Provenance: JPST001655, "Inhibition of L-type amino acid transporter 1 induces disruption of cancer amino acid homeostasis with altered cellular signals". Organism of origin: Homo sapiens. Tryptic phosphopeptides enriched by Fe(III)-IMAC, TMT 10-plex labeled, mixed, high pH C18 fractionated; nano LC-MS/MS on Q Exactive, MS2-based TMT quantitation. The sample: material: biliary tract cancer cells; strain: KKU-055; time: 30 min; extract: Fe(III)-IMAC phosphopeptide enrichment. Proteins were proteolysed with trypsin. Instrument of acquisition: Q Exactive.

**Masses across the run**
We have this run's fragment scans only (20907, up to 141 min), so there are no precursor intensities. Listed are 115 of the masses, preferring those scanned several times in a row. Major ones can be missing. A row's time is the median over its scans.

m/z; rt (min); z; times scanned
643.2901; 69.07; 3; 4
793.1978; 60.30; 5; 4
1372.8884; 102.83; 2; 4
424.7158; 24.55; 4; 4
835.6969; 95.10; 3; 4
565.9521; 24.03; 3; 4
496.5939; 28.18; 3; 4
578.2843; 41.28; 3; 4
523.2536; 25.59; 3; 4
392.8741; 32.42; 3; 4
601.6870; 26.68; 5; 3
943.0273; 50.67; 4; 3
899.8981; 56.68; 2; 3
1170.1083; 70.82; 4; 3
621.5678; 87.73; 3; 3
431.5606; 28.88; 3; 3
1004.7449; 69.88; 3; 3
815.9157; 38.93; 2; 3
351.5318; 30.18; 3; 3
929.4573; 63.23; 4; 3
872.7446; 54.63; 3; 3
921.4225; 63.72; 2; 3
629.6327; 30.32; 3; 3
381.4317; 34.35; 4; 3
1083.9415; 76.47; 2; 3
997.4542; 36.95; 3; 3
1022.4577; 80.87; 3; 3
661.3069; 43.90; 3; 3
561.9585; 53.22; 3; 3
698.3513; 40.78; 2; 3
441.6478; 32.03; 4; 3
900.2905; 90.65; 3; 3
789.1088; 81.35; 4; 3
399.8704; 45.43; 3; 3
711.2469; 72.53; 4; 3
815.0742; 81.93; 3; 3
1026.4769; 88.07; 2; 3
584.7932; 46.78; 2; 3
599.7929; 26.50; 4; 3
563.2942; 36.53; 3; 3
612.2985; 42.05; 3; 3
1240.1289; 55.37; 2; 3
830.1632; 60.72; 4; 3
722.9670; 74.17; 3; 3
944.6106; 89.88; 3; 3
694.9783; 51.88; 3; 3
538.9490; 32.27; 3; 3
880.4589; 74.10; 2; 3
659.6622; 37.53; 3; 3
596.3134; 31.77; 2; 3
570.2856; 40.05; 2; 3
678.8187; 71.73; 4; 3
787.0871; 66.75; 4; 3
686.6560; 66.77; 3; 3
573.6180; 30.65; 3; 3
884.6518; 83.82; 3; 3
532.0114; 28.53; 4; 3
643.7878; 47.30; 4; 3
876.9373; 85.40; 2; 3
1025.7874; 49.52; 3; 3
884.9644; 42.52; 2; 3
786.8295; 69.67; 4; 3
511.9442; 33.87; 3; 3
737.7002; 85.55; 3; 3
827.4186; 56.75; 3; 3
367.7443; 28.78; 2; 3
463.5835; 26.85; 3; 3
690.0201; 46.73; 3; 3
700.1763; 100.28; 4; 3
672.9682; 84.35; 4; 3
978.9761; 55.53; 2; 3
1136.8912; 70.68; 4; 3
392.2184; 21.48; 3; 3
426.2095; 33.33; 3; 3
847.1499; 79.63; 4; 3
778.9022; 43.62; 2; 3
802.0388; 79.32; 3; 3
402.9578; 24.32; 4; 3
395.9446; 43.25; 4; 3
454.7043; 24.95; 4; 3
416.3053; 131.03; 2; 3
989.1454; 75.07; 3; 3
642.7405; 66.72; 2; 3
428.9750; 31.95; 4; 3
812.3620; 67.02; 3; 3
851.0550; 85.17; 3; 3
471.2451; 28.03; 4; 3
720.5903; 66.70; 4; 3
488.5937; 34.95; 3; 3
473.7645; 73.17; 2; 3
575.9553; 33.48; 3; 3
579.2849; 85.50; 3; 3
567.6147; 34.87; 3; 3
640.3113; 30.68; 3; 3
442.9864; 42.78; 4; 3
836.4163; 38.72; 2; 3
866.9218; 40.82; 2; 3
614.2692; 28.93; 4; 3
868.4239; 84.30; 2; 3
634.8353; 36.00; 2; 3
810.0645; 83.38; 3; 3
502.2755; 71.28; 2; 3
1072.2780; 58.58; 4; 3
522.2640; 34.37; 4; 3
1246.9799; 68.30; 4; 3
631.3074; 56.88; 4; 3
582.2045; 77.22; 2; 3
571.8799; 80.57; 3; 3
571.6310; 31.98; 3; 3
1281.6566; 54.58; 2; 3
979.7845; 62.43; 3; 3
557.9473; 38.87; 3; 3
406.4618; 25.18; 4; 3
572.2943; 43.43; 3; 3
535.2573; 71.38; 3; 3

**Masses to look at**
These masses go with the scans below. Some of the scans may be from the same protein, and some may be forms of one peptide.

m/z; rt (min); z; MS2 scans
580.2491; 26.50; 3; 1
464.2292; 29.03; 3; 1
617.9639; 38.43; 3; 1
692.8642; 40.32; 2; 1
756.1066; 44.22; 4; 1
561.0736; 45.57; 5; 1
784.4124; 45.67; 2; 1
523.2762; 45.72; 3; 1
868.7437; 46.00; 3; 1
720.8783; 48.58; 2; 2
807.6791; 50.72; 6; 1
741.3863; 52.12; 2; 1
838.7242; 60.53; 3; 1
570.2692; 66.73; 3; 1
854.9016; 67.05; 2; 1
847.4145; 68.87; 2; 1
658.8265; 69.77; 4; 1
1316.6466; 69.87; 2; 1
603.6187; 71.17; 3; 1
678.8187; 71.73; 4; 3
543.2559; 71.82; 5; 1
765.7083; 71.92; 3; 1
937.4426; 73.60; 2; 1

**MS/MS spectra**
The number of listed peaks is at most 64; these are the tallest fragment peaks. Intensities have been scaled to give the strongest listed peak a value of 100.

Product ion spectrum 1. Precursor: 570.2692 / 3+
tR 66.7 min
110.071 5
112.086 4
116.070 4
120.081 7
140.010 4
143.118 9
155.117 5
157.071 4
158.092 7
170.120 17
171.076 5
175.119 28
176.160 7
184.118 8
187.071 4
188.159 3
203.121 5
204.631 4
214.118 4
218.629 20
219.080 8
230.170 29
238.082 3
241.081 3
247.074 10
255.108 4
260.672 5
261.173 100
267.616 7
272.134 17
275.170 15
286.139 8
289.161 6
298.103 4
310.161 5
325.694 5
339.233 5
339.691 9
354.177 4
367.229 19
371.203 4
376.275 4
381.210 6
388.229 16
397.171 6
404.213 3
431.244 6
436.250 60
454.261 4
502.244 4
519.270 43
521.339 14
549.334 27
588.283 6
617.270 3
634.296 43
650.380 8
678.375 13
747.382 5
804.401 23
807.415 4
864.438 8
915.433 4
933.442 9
Peak annotations: y1 (175.119); y2 (289.161); y3 (388.229); y4 (519.270); y5 (634.296); y6 (747.382); y7 (804.401); y8 (933.442); y10 2+ (588.283); b1 (367.229); b1 2+ (184.118); b2 2+ (267.616); y1-NH3 (158.092); y2-NH3 (272.134); y3-NH3 (371.203); y4-NH3 (502.244); y5-NH3 (617.270); y8-H2O (915.433); b2-H3PO4 (436.250); b2-H3PO4 2+ (218.629); b3-H3PO4 (549.334); b3-H3PO4 2+ (275.170); b4-H3PO4 (678.375); b4-H3PO4 2+ (339.691); b5-H3PO4 (807.415); b5-H3PO4 2+ (404.213); b6-H3PO4 (864.438); a1 (339.233); EG internal (187.071); VN internal (214.118); DM-CO internal (219.080); DM internal (247.074); GLD internal (286.139); imm H (110.071); imm R-NH3 (112.086); cleaved tag (230.170)
Proposed sequence: (+229.16)-HS(+79.97)LEEGLDMVNR
ID confidence: 0.99
Source protein: PABIR family member 2 (PABIR2, Q7Z309)

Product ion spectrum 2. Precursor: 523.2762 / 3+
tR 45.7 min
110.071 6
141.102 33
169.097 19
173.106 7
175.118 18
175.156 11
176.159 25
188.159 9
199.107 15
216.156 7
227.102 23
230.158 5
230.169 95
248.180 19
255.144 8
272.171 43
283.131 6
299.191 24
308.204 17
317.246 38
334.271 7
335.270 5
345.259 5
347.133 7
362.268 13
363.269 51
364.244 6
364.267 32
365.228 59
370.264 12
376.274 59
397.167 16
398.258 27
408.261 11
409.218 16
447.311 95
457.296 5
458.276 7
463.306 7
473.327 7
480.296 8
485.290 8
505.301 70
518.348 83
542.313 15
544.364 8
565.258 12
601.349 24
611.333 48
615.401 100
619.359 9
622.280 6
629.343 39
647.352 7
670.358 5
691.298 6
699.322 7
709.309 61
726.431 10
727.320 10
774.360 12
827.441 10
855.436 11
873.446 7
Peak annotations: y1 (376.274); y2 (447.311); y3 (518.348); y4 (615.401); y4 2+ (308.204); b1 (397.167); b5 (727.320); y5-H2O (726.431); b2-H3PO4 (398.258); b3-H3PO4 (485.290); b3-H2O (565.258); b4-H3PO4 (542.313); b4-H2O (622.280); b5-H3PO4 (629.343); b5-H2O (709.309); b7-H3PO4 (855.436); a5 (699.322); cleaved tag (230.169)
Proposed sequence: (+229.16)-S(+79.97)VSGSPEPAAK(+229.16)
ID confidence: 0.99
Source protein: Serine/arginine repetitive matrix protein 1 (SRRM1, Q8IYB3)

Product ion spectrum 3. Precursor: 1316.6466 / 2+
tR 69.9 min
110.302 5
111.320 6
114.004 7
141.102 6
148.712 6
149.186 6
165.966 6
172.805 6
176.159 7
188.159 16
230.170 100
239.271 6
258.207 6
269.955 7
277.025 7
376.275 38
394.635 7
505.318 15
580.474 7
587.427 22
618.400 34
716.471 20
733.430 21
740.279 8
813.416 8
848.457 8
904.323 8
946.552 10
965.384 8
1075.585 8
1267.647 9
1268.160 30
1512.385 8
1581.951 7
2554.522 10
Peak annotations: y1 (376.275); y2 (505.318); y3 (618.400); y4 (733.430); y5 (848.457); y7 (1075.585); b1 (587.427); b2 (716.471); b4 (946.552); p-H3PO4 2+ (1267.647); cleaved tag (230.170)
Proposed sequence: (+229.16)-K(+229.16)ETES(+79.97)EAEDNLDDLEK(+229.16)
ID confidence: 0.90
Alternative assignments: (+229.16)-K(+229.16)ET(+79.97)ESEAEDNLDDLEK(+229.16) (confidence 0.05)
Source protein: Serine/arginine repetitive matrix protein 1 (SRRM1, Q8IYB3)

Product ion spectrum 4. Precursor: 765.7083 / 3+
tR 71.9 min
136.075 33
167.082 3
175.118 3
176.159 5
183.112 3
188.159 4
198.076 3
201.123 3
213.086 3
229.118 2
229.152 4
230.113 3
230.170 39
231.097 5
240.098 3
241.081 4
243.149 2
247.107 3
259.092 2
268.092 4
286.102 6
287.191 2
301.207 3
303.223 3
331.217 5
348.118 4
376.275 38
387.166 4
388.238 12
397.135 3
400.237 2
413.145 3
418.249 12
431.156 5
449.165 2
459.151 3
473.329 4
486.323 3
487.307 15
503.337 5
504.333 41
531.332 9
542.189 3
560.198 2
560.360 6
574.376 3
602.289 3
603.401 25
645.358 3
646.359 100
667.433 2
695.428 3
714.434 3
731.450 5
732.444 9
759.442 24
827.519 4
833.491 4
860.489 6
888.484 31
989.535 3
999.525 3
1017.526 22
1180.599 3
Peak annotations: y1 (376.275); y2 (504.333); y3 (603.401); y4 (732.444); y5 (833.491); b1 (331.217); b2 (418.249); b3 (531.332); b4 (646.359); b5 (759.442); b6 (888.484); b7 (1017.526); b8 (1180.599); y2-H2O (486.323); y2-NH3 (487.307); y4-H2O (714.434); b2-H2O (400.237); b7-H2O (999.525); a1 (303.223); a3 (503.337); a5 (731.450); a6 (860.489); a7 (989.535); SL-H2O internal (183.112); SL internal (201.123); TE-H2O internal (213.086); LD internal (229.118); TE internal (231.097); EE-H2O internal (241.081); EE internal (259.092); imm Y (136.075); cleaved tag (230.170)
Proposed sequence: (+229.16)-TSLDIEEYS(+79.97)DTEVQK(+229.16)
ID confidence: 0.90
Alternative assignments: (+229.16)-TSLDIEEY(+79.97)SDTEVQK(+229.16) (confidence 0.10)
Source protein: Thiopurine S-methyltransferase (TPMT, P51580)

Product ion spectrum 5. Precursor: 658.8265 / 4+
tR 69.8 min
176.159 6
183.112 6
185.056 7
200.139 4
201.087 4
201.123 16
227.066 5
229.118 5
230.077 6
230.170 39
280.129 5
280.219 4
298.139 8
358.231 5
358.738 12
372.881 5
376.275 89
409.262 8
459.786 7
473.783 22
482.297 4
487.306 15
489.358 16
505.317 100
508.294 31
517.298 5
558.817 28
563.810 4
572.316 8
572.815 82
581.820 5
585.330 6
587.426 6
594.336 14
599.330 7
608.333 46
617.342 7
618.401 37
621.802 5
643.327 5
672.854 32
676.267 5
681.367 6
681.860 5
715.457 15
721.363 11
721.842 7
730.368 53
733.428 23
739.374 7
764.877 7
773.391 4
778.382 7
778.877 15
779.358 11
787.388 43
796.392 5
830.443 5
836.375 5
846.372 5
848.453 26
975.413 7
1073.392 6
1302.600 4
Same neutral mass as scan 3, in a different charge state and at about the same time. The peaks in common include scan 3's b1, y1, y2, y3, y4 and y5.
Peak annotations: y1 (376.275); y2 (505.317); y3 (618.401); y4 (733.428); y5 (848.453); b1 (587.426); b2 2+ (358.738); b3 2+ (409.262); b4 2+ (473.783); b6 2+ (621.802); b8 2+ (721.842); b9 2+ (779.358); b10 2+ (836.375); y2-H2O (487.306); y5-H2O (830.443); b5-H3PO4 2+ (508.294); b6-H3PO4 2+ (572.815); b7-H3PO4 2+ (608.333); b8-H3PO4 2+ (672.854); b9-H3PO4 2+ (730.368); b10-H3PO4 2+ (787.388); EA internal (201.087); LD-CO internal (201.123); LD internal (229.118); DN internal (230.077); cleaved tag (230.170)
Proposed sequence: (+229.16)-K(+229.16)ETES(+79.97)EAEDNLDDLEK(+229.16)
ID confidence: 0.99
Source protein: Serine/arginine repetitive matrix protein 1 (SRRM1, Q8IYB3)

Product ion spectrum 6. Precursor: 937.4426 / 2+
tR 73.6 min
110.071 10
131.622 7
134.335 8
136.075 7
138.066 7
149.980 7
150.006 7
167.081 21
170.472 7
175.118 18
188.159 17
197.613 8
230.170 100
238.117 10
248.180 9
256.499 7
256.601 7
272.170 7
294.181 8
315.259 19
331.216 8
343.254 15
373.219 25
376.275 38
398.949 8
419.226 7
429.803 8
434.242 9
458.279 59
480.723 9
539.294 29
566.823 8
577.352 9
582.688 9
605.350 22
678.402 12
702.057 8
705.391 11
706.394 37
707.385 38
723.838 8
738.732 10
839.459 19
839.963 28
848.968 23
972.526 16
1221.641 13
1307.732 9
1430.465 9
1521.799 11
Peak annotations: y1 (175.118); y3 (373.219); b1 (343.254); b2 (458.279); b3 (605.350); b4 (706.394); y5-H3PO4 (539.294); y7-H3PO4 (707.385); a1 (315.259); a3 (577.352); a4 (678.402); cleaved tag (230.170)
Proposed sequence: (+229.16)-IDFTPVS(+79.97)PAPS(+79.97)PTR
ID confidence: 0.80
Source protein: PABIR family member 2 (PABIR2, Q7Z309), if the peptide is right

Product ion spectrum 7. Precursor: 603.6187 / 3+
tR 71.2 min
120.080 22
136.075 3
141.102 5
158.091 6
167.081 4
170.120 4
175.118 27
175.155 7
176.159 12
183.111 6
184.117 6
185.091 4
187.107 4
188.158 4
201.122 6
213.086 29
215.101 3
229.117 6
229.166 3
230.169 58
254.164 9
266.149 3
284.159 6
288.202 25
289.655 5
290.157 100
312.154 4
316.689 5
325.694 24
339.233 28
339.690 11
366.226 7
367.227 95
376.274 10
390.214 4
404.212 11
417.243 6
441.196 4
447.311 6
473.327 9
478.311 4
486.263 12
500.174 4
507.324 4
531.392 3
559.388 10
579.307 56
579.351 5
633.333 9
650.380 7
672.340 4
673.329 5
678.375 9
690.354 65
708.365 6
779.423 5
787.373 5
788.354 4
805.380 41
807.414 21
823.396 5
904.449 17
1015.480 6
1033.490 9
Peak annotations: y1 (175.118); y2 (288.202); y3 (417.243); b1 (367.227); b1 2+ (184.117); b3 (579.307); b3 2+ (290.157); b4 (678.375); b4 2+ (339.690); b5 (807.414); b5 2+ (404.212); y1-NH3 (158.091); y4-H3PO4 (486.263); y5-H3PO4 (633.333); y6-H3PO4 (690.354); y7-H3PO4 (805.380); y8-H3PO4 (904.449); y9-H3PO4 (1033.490); a1 (339.233); a4 (650.380); a5 (779.423); PD-CO internal (185.091); DV-CO internal (187.107); VE-CO internal (201.122); PD internal (213.086); DV internal (215.101); VE internal (229.117); PDV internal (312.154); PDVE internal (441.196); imm F (120.080); cleaved tag (230.169)
Proposed sequence: (+229.16)-HPDVEVDGFS(+79.97)ELR
ID confidence: 0.99
Source protein: Poly [ADP-ribose] polymerase 1 (PARP1, P09874)

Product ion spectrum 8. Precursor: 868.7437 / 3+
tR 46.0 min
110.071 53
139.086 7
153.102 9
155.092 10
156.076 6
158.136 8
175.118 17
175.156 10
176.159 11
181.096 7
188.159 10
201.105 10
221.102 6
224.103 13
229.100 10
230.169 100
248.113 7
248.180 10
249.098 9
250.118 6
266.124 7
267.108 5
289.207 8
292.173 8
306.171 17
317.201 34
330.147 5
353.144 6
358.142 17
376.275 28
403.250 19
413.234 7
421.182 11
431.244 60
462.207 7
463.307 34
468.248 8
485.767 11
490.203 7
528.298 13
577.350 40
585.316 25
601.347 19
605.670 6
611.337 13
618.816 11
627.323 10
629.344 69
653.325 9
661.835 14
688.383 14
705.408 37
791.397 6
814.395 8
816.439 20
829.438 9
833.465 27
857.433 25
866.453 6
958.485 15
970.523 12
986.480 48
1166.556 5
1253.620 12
Peak annotations: y1 (376.275); y2 (463.307); y3 (577.350); y4 (705.408); y5 (833.465); y6 (970.523); y6 2+ (485.767); y9 2+ (627.323); b1 (317.201); b2 (431.244); b3 (528.298); b4 (629.344); b6 (857.433); b7 (986.480); y4-NH3 (688.383); y5-NH3 (816.439); y9-NH3 2+ (618.816); y10-H3PO4 2+ (661.835); b2-H2O (413.234); b4-H2O (611.337); b9-H2O (1166.556); a1 (289.207); a2 (403.250); a4 (601.347); a6 (829.438); a7 (958.485); PM-CO internal (201.105); PM internal (229.100); EH-H2O internal (249.098); HQ internal (266.124); EH internal (267.108); TPM internal (330.147); PME internal (358.142); PGEH internal (421.182); imm H (110.071); cleaved tag (230.169)
Proposed sequence: (+229.16)-SNPTPMEPTS(+79.97)PGEHQQNSK(+229.16)
ID confidence: 0.98
Source protein: Protein FAM193A (FAM193A, P78312)

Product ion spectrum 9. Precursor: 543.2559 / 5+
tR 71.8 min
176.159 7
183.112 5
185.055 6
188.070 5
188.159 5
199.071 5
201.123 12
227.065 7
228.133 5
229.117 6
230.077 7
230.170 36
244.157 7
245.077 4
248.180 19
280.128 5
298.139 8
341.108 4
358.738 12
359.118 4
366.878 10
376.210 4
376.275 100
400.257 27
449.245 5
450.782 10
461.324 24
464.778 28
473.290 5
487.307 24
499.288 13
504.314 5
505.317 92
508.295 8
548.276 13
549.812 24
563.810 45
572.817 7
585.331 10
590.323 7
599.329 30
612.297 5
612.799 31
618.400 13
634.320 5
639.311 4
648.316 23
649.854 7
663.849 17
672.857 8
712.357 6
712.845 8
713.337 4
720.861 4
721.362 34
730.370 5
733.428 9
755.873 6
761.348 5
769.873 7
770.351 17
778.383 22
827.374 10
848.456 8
Compared with scan 3, this peptide measures about 79.96 Da heavier. Shared peaks include scan 3's y1, y2, y3, y4 and y5.
Peak annotations: y1 (376.275); y2 (505.317); y3 (618.400); y4 (733.428); y5 (848.456); b2 2+ (358.738); b3 2+ (449.245); y2-H2O (487.307); y2-H2O 2+ (244.157); b3-H3PO4 2+ (400.257); b4-H3PO4 2+ (464.778); b5-H3PO4 2+ (548.276); b6-H3PO4 2+ (612.799); b7-H3PO4 2+ (648.316); b9-H3PO4 2+ (770.351); b10-H3PO4 2+ (827.374); LD-CO internal (201.123); ED-H2O internal (227.065); NL internal (228.133); LD internal (229.117); DN internal (230.077); ED internal (245.077); EDN-H2O internal (341.108); EDN internal (359.118); cleaved tag (230.170)
Proposed sequence: (+229.16)-K(+229.16)ET(+79.97)ES(+79.97)EAEDNLDDLEK(+229.16)
ID confidence: 0.99
Source protein: Serine/arginine repetitive matrix protein 1 (SRRM1, Q8IYB3)

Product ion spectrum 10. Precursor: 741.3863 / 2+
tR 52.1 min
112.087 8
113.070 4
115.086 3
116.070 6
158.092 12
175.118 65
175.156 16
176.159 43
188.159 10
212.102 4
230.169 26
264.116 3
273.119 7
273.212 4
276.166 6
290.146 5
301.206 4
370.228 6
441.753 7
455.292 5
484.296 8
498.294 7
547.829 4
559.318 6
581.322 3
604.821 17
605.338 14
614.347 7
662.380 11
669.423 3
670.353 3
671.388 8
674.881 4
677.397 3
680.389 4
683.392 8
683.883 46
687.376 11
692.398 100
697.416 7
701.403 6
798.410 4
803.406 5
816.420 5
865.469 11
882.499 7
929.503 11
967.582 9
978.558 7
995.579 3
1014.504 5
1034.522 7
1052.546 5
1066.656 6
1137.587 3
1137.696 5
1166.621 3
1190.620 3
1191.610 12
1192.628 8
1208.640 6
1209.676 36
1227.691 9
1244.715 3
Peak annotations: y1 (175.118); y2 (290.146); y5 (559.318); y6 (687.376); y7 (816.420); y8 (929.503); b8 (1192.628); y1-NH3 (158.092); y2-NH3 (273.119); y6-NH3 (670.353); y7-H2O (798.410); b2-H3PO4 (455.292); b4-H3PO4 (697.416); b6-H3PO4 (882.499); b6-H3PO4 2+ (441.753); b7-H3PO4 (995.579); b7-H3PO4 2+ (498.294); b8-H3PO4 2+ (547.829); b9-H3PO4 (1209.676); b9-H3PO4 2+ (605.338); p-H3PO4 2+ (692.398); imm R-NH3 (112.087); cleaved tag (230.169)
Proposed sequence: (+229.16)-S(+79.97)RIEQGIVDR
ID confidence: 0.99
Source protein: Volume-regulated anion channel subunit LRRC8A (LRRC8A, Q8IWT6)

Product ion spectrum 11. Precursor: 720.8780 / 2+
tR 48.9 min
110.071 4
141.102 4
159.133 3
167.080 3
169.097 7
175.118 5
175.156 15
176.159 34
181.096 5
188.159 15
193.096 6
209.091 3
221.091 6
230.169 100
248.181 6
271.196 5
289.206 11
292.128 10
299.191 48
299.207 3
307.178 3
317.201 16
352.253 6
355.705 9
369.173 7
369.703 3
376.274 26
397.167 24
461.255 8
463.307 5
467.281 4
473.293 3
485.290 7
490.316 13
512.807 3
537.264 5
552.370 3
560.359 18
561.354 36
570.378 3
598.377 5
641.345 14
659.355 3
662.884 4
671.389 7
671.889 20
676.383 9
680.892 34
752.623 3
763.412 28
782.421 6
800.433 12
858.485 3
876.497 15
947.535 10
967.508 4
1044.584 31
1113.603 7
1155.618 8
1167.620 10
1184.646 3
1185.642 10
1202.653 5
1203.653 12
Peak annotations: y1 (376.274); y2 (490.316); y3 (561.354); y4 (676.383); y5 (763.412); y6 (876.497); y7 (947.535); y8 (1044.584); b1 (397.167); y2-NH3 (473.293); y4-NH3 (659.355); y6-H2O (858.485); b3-H3PO4 (467.281); b6-H3PO4 (782.421); b8-H3PO4 (967.508); a1 (369.173); a3 (537.264); p-H3PO4 2+ (671.889); cleaved tag (230.169)
Proposed sequence: (+229.16)-S(+79.97)PALSDANK(+229.16)
ID confidence: 0.99
Source protein: DNA mismatch repair protein Msh6 (MSH6, P52701)

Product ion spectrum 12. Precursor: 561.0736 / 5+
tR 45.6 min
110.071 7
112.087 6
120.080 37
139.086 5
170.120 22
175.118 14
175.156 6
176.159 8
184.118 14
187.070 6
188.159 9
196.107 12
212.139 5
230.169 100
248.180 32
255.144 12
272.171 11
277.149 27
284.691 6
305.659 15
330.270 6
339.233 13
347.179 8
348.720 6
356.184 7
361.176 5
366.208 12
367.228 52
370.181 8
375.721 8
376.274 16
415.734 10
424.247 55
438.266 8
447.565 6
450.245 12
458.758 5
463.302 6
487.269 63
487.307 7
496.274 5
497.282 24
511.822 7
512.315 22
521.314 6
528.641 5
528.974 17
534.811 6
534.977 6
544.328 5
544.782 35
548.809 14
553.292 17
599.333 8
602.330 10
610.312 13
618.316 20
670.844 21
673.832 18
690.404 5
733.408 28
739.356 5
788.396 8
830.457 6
Peak annotations: y1 (175.118); y2 (272.171); y4 (497.282); y6 2+ (375.721); y7 2+ (424.247); b1 (367.228); b1 2+ (184.118); b2 (438.266); b3 (553.292); b3 2+ (277.149); b4 (610.312); b4 2+ (305.659); b5 (739.356); b5 2+ (370.181); b6 2+ (548.809); b6 3+ (366.208); b8 2+ (670.844); b8 3+ (447.565); y2-NH3 (255.144); y6-NH3 (733.408); y7-NH3 (830.457); y7-NH3 2+ (415.734); y8-H3PO4 2+ (458.758); y9-H3PO4 2+ (487.269); y10-H3PO4 2+ (544.782); y11-H3PO4 2+ (618.316); b5-H2O 2+ (361.176); a1 (339.233); AD internal (187.070); EK(+229.16) internal (487.307); GEK(+229.16) internal (544.328); K(+229.16)ED internal (602.330); imm H (110.071); imm R-NH3 (112.087); imm F (120.080); cleaved tag (230.169)
Proposed sequence: (+229.16)-HADGEK(+229.16)EDQFN(+0.98)GS(+79.97)PPRPQPR
ID confidence: 0.90
Source protein: Protein virilizer homolog (VIRMA, Q69YN4)

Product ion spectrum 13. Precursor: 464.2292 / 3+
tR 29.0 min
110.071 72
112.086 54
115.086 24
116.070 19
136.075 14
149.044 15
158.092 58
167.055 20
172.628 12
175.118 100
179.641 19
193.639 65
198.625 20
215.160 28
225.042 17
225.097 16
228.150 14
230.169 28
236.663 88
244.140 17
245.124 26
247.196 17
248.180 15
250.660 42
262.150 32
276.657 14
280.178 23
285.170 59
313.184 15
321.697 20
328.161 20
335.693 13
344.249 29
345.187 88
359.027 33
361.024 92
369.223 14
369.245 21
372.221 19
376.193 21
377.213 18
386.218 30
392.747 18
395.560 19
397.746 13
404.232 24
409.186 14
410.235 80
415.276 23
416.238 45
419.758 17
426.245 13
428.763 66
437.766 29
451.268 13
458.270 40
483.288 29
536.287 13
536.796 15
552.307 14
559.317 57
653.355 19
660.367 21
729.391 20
Peak annotations: y1 (175.118); y2 (262.150); y3 (409.186); b1 2+ (193.639); b2 2+ (250.660); y1-NH3 (158.092); y2-H2O (244.140); y2-NH3 (245.124); y3-CH4SO (345.187); y4-CH4SO (458.270); y5-CH4SO (559.317); y6-CH4SO (660.367); b2-NH3 (483.288); b3-H3PO4 2+ (285.170); b4-H3PO4 2+ (335.693); b5-H3PO4 2+ (386.218); imm R-NH3 (112.086); cleaved tag (230.169)
Proposed sequence: (+229.16)-RNS(+79.97)TTIM(+15.99)SR
ID confidence: 0.85
Alternative assignments: (+229.16)-RNST(+79.97)TIM(+15.99)SR (confidence 0.10)
Source protein: PABIR family member 2 (PABIR2, Q7Z309)

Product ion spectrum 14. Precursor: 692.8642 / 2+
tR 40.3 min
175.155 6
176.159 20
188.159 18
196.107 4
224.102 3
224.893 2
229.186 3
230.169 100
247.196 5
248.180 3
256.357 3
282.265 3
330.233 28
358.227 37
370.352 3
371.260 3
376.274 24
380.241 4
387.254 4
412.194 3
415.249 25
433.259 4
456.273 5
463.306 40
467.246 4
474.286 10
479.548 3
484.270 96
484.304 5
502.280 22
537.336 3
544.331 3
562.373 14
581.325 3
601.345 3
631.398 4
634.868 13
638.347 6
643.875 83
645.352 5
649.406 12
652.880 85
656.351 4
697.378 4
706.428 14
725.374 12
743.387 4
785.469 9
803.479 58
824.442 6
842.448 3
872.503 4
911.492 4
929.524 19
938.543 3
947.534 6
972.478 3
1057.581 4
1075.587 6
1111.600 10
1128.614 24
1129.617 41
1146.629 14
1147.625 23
Peak annotations: y1 (376.274); y2 (463.306); y3 (562.373); y4 (649.406); y5 (706.428); y6 (803.479); b1 (358.227); b2 (415.249); y4-H2O (631.398); y6-H2O (785.469); y7-H3PO4 (872.503); y8-H3PO4 (929.524); b3-H3PO4 (484.270); b4-H3PO4 (581.325); b5-H3PO4 (638.347); b6-H3PO4 (725.374); b7-H3PO4 (824.442); a1 (330.233); a2 (387.254); p-H3PO4 2+ (643.875); cleaved tag (230.169)
Proposed sequence: (+229.16)-QGS(+79.97)PGSVSK(+229.16)
ID confidence: 0.99
Source protein: Insulin-like growth factor 2 mRNA-binding protein 3 (IGF2BP3, O00425)

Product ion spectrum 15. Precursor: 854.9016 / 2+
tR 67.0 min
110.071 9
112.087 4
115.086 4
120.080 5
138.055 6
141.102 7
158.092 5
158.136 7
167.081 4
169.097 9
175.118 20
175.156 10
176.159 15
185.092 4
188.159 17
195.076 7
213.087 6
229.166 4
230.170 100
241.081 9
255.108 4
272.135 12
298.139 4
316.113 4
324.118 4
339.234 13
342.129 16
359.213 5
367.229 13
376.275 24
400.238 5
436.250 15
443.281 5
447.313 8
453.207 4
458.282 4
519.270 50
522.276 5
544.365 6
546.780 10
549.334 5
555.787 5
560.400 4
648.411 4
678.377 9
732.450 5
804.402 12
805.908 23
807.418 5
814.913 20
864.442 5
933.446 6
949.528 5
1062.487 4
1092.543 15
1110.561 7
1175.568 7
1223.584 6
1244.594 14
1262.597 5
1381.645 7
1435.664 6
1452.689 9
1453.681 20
The same neutral mass as scan 1, at another charge and at about the same time. Recurring here: scan 1's b1, y1, y4, y7 and y8.
Peak annotations: y1 (175.118); y4 (519.270); y7 (804.402); y8 (933.446); y9 (1062.487); y10 (1175.568); b1 (367.229); y1-NH3 (158.092); y2-NH3 (272.135); y11-H3PO4 (1244.594); b2-H3PO4 (436.250); b3-H3PO4 (549.334); b4-H3PO4 (678.377); b5-H3PO4 (807.418); b6-H3PO4 (864.442); b8-H3PO4 (1092.543); b8-H3PO4 2+ (546.780); b9-H3PO4 (1223.584); a1 (339.234); p-H3PO4 2+ (805.908); EEG internal (316.113); imm H (110.071); imm R-NH3 (112.087); cleaved tag (230.170)
Proposed sequence: (+229.16)-HS(+79.97)LEEGLDMVNR
ID confidence: 0.99
Source protein: PABIR family member 2 (PABIR2, Q7Z309)

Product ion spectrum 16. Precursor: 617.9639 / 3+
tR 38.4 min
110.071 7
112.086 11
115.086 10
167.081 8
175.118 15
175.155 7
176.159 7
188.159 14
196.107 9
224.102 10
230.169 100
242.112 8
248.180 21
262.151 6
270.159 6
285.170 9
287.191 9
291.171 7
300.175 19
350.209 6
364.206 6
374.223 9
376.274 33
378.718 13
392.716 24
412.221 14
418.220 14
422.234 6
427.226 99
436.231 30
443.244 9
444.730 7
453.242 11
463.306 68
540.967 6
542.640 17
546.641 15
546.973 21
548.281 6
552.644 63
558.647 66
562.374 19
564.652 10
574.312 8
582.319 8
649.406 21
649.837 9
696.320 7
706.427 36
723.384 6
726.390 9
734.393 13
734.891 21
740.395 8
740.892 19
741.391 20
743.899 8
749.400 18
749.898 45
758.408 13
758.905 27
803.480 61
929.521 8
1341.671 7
Compared with scan 14, this peptide measures about 467.16 Da heavier. Recurring here: scan 14's y1, y2, y3, y4, y5 and y6.
Peak annotations: y1 (376.274); y2 (463.306); y3 (562.374); y4 (649.406); y5 (706.427); y6 (803.480); b1 (287.191); b2 (374.223); y8-H3PO4 (929.521); b3-H3PO4 (443.244); b4-H3PO4 2+ (300.175); b5-H3PO4 2+ (364.206); b6-H3PO4 2+ (392.716); PGS-H2O internal (224.102); PGS internal (242.112); imm R-NH3 (112.086); cleaved tag (230.169)
Proposed sequence: (+229.16)-GSS(+79.97)RQGS(+79.97)PGSVSK(+229.16)
ID confidence: 0.95
Source protein: Insulin-like growth factor 2 mRNA-binding protein 3 (IGF2BP3, O00425)

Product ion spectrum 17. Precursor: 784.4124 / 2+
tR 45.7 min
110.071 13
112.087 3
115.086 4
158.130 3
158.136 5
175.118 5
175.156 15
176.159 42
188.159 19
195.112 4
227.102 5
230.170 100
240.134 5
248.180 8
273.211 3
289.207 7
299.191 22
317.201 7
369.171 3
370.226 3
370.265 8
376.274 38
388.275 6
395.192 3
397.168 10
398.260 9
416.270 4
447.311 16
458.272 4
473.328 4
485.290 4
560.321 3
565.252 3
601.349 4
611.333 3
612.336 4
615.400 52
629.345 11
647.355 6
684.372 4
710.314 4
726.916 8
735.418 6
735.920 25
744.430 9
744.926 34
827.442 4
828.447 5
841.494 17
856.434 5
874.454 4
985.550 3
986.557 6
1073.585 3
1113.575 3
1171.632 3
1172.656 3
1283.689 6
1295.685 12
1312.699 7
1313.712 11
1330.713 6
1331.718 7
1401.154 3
Peak annotations: y1 (376.274); y2 (447.311); y4 (615.400); y6 (841.494); y8 (985.550); b1 (397.168); b2-H3PO4 (398.260); b3-H3PO4 (485.290); b3-H2O (565.252); b5-H3PO4 (629.345); a1 (369.171); p-H3PO4 2+ (735.418); PAA internal (240.134); PEPA internal (395.192); cleaved tag (230.170)
Proposed sequence: (+229.16)-S(+79.97)VSGSPEPAAK(+229.16)
ID confidence: 0.40
Alternative assignments: (+229.16)-SVSGS(+79.97)PEPAAK(+229.16) (confidence 0.35); (+229.16)-SVS(+79.97)GSPEPAAK(+229.16) (confidence 0.25)
Source protein: Serine/arginine repetitive matrix protein 1 (SRRM1, Q8IYB3)

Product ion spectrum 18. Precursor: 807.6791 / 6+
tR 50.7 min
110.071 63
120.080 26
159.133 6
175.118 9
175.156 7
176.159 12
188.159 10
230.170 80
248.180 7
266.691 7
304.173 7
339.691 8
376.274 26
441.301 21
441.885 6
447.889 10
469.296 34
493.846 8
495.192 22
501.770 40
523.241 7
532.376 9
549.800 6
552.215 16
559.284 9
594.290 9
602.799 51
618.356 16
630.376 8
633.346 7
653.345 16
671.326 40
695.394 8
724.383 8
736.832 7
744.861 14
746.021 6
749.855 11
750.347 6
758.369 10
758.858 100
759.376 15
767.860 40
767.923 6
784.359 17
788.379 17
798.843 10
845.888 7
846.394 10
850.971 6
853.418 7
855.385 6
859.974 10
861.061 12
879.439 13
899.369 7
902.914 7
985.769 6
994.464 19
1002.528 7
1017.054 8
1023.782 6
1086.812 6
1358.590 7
Peak annotations: no ion series assigned
Proposed sequence: none found

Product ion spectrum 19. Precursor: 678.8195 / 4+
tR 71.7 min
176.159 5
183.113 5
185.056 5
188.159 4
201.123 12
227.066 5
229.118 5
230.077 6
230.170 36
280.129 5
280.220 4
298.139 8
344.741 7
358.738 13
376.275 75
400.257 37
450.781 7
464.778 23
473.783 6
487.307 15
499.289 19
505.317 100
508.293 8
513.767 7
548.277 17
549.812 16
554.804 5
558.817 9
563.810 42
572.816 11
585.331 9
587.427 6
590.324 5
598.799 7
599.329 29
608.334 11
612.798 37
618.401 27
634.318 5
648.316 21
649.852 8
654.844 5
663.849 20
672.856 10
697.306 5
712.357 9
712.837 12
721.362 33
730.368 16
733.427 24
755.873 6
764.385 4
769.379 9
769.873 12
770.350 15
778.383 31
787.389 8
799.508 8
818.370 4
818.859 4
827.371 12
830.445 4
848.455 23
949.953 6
The same neutral mass as scan 9, at another charge and at about the same time. Shared peaks include scan 9's b2 2+, y1, y2, y3, y4 and y5.
Peak annotations: y1 (376.275); y2 (505.317); y3 (618.401); y4 (733.427); y5 (848.455); b1 (587.427); b2 2+ (358.738); b4 2+ (513.767); b7 2+ (697.306); y2-H2O (487.307); y5-H2O (830.445); b3-H3PO4 (799.508); b3-H3PO4 2+ (400.257); b4-H3PO4 2+ (464.778); b5-H3PO4 2+ (548.277); b6-H3PO4 2+ (612.798); b7-H3PO4 2+ (648.316); b8-H3PO4 2+ (712.837); b9-H3PO4 2+ (770.350); b10-H3PO4 2+ (827.371); LD-CO internal (201.123); LD internal (229.118); DN internal (230.077); cleaved tag (230.170)
Proposed sequence: (+229.16)-K(+229.16)ET(+79.97)ES(+79.97)EAEDNLDDLEK(+229.16)
ID confidence: 0.99
Source protein: Serine/arginine repetitive matrix protein 1 (SRRM1, Q8IYB3)

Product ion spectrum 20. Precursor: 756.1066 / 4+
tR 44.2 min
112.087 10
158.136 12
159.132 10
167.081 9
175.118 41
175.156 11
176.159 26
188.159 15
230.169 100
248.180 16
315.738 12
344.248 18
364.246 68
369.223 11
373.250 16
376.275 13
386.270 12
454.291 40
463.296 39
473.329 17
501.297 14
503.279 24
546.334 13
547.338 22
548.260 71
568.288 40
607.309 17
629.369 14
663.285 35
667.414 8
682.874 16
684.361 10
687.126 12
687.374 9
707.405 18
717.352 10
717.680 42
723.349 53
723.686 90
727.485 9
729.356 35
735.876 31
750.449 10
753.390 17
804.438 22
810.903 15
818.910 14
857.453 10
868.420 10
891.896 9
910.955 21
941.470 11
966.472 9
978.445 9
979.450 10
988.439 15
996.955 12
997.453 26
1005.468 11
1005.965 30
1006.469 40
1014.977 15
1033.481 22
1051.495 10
Peak annotations: y1 (376.275); y4 (547.338); y6 (804.438); y12 2+ (735.876); y14-H3PO4 2+ (818.910); y16-H3PO4 2+ (910.955); b3-H3PO4 (727.485); b3-H3PO4 2+ (364.246); b5-H3PO4 2+ (503.279); imm R-NH3 (112.087); cleaved tag (230.169)
Proposed sequence: (+229.16)-AK(+229.16)S(+79.97)PT(+79.97)PSPS(+79.97)PPRNSDQEGGGK(+229.16)
ID confidence: 0.55
Alternative assignments: (+229.16)-AK(+229.16)S(+79.97)PT(+79.97)PS(+79.97)PSPPRNSDQEGGGK(+229.16) (confidence 0.15); (+229.16)-AK(+229.16)S(+79.97)PTPS(+79.97)PS(+79.97)PPRNSDQEGGGK(+229.16) (confidence 0.10); (+229.16)-AK(+229.16)SPT(+79.97)PS(+79.97)PS(+79.97)PPRNSDQEGGGK(+229.16) (confidence 0.05)
Source protein: Serine/arginine repetitive matrix protein 1 (SRRM1, Q8IYB3)

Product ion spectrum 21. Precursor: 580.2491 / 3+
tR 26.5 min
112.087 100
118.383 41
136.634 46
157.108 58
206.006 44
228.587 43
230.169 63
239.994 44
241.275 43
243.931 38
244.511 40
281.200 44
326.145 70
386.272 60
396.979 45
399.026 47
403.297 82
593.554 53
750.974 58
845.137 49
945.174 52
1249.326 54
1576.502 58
Peak annotations: no ion series assigned
Proposed sequence: unknown

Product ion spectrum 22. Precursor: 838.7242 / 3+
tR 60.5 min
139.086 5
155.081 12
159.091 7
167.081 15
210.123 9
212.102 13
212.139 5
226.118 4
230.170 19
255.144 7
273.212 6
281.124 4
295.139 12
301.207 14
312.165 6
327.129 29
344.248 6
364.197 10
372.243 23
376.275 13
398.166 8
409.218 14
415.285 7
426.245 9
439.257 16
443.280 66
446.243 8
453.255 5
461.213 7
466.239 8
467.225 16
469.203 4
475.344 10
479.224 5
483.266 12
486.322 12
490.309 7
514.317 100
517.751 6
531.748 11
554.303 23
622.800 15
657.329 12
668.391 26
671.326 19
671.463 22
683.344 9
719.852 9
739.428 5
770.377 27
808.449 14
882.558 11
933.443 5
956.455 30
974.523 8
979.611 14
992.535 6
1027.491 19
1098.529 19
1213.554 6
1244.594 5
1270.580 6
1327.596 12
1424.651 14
Peak annotations: y4 (426.245); y5 (483.266); y6 (554.303); y7 (683.344); y8 (770.377); y9 (956.455); y10 (1027.491); y11 (1098.529); y12 (1213.554); y13 (1270.580); y14 (1327.596); y15 (1424.651); b1 (301.207); b2 (372.243); b3 (443.280); b4 (514.317); b6 (668.391); b7 (739.428); b12 (1244.594); y2-NH3 (255.144); y3-NH3 (312.165); y4-NH3 (409.218); y5-NH3 (466.239); b8-H3PO4 (808.449); b10-H3PO4 (992.535); a1 (273.212); a2 (344.248); a3 (415.285); a4 (486.322); PG internal (155.081); PGG internal (212.102); APG internal (226.118); PGGD internal (327.129); PGGDA internal (398.166); PGGDAA internal (469.203); imm W (159.091); cleaved tag (230.170)
Proposed sequence: (+229.16)-AAAAPGAS(+79.97)PSPGGDAAWSEAGPGPR
ID confidence: 0.90
Alternative assignments: (+229.16)-AAAAPGASPS(+79.97)PGGDAAWSEAGPGPR (confidence 0.05)
Source protein: DNA mismatch repair protein Msh6 (MSH6, P52701)

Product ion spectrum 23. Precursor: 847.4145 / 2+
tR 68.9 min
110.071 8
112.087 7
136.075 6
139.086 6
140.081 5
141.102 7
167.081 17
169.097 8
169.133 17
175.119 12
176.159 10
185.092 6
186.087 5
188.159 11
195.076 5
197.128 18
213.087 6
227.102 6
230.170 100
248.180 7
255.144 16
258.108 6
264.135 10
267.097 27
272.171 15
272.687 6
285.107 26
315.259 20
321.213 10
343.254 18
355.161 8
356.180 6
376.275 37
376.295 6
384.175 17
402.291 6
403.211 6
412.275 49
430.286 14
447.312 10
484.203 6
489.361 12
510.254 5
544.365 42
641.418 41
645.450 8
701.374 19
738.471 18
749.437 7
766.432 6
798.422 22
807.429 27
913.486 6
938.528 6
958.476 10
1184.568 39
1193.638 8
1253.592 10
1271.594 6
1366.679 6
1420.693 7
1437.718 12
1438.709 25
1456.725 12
Peak annotations: y1 (175.119); y2 (272.171); y3 (403.211); y6 (701.374); y8 (958.476); y10 (1184.568); b1 (343.254); b2 (510.254); y2-NH3 (255.144); y11-H3PO4 (1253.592); b2-H3PO4 (412.275); b5-H3PO4 (766.432); b9-H3PO4 (1193.638); a1 (315.259); p-H3PO4 2+ (798.422); PEQ internal (355.161); PEQE internal (484.203); imm R-NH3 (112.087); cleaved tag (230.170)
Proposed sequence: (+229.16)-LS(+79.97)PEQEGQLMPR
ID confidence: 0.99
Source protein: Integrator complex subunit 1 (INTS1, Q8N201)

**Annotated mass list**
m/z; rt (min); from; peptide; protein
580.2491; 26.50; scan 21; no label; -
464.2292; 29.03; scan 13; (+229.16)-RNS(+79.97)TTIM(+15.99)SR (site uncertain); PABIR2
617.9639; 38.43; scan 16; (+229.16)-GSS(+79.97)RQGS(+79.97)PGSVSK(+229.16); IGF2BP3
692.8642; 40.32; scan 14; (+229.16)-QGS(+79.97)PGSVSK(+229.16); IGF2BP3
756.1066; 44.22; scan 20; (+229.16)-AK(+229.16)S(+79.97)PT(+79.97)PSPS(+79.97)PPRNSDQEGGGK(+229.16) (site uncertain); SRRM1
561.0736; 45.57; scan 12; (+229.16)-HADGEK(+229.16)EDQFN(+0.98)GS(+79.97)PPRPQPR; VIRMA
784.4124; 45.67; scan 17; (+229.16)-S(+79.97)VSGSPEPAAK(+229.16) (site uncertain); SRRM1
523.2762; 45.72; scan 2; (+229.16)-S(+79.97)VSGSPEPAAK(+229.16); SRRM1
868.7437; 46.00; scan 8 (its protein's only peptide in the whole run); (+229.16)-SNPTPMEPTS(+79.97)PGEHQQNSK(+229.16); FAM193A (rests on one peptide)
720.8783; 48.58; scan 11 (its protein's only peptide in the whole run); (+229.16)-S(+79.97)PALSDANK(+229.16); MSH6 (rests on one peptide)
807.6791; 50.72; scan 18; no label; -
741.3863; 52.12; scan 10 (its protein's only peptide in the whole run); (+229.16)-S(+79.97)RIEQGIVDR; LRRC8A (rests on one peptide)
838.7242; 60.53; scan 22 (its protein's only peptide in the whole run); (+229.16)-AAAAPGAS(+79.97)PSPGGDAAWSEAGPGPR (site uncertain); MSH6 (rests on one peptide)
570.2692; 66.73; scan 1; (+229.16)-HS(+79.97)LEEGLDMVNR; PABIR2
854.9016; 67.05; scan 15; (+229.16)-HS(+79.97)LEEGLDMVNR; PABIR2
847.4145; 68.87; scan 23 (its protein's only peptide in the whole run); (+229.16)-LS(+79.97)PEQEGQLMPR; INTS1 (rests on one peptide)
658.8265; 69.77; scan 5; (+229.16)-K(+229.16)ETES(+79.97)EAEDNLDDLEK(+229.16); SRRM1
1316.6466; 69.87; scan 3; (+229.16)-K(+229.16)ETES(+79.97)EAEDNLDDLEK(+229.16) (site uncertain); SRRM1
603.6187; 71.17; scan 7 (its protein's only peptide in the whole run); (+229.16)-HPDVEVDGFS(+79.97)ELR; PARP1 (rests on one peptide)
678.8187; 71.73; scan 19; (+229.16)-K(+229.16)ET(+79.97)ES(+79.97)EAEDNLDDLEK(+229.16); SRRM1
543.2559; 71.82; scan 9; (+229.16)-K(+229.16)ET(+79.97)ES(+79.97)EAEDNLDDLEK(+229.16); SRRM1
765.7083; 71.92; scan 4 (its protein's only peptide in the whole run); (+229.16)-TSLDIEEYS(+79.97)DTEVQK(+229.16) (site uncertain); TPMT (rests on one peptide)
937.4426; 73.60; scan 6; (+229.16)-IDFTPVS(+79.97)PAPS(+79.97)PTR (uncertain); PABIR2, if the peptide is right

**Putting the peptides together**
- Scans 1, 13 and 15: 2 peptides of PABIR family member 2 (PABIR2, Q7Z309). These scans cover residues 48-68 of its 247 residues. Scan 6 may belong here too.
- Scans 2, 3, 5, 9, 17, 19 and 20: 3 peptides of Serine/arginine repetitive matrix protein 1 (SRRM1, Q8IYB3). These scans cover residues 752-762, 789-809 and 870-885 of its 904 residues.
- Scans 11 and 22: 2 peptides of DNA mismatch repair protein Msh6 (MSH6, P52701). These scans cover residues 14-22 and 34-58 of its 1360 residues.
- Scans 14 and 16: 2 peptides of Insulin-like growth factor 2 mRNA-binding protein 3 (IGF2BP3, O00425). These scans cover residues 178-190 of its 579 residues.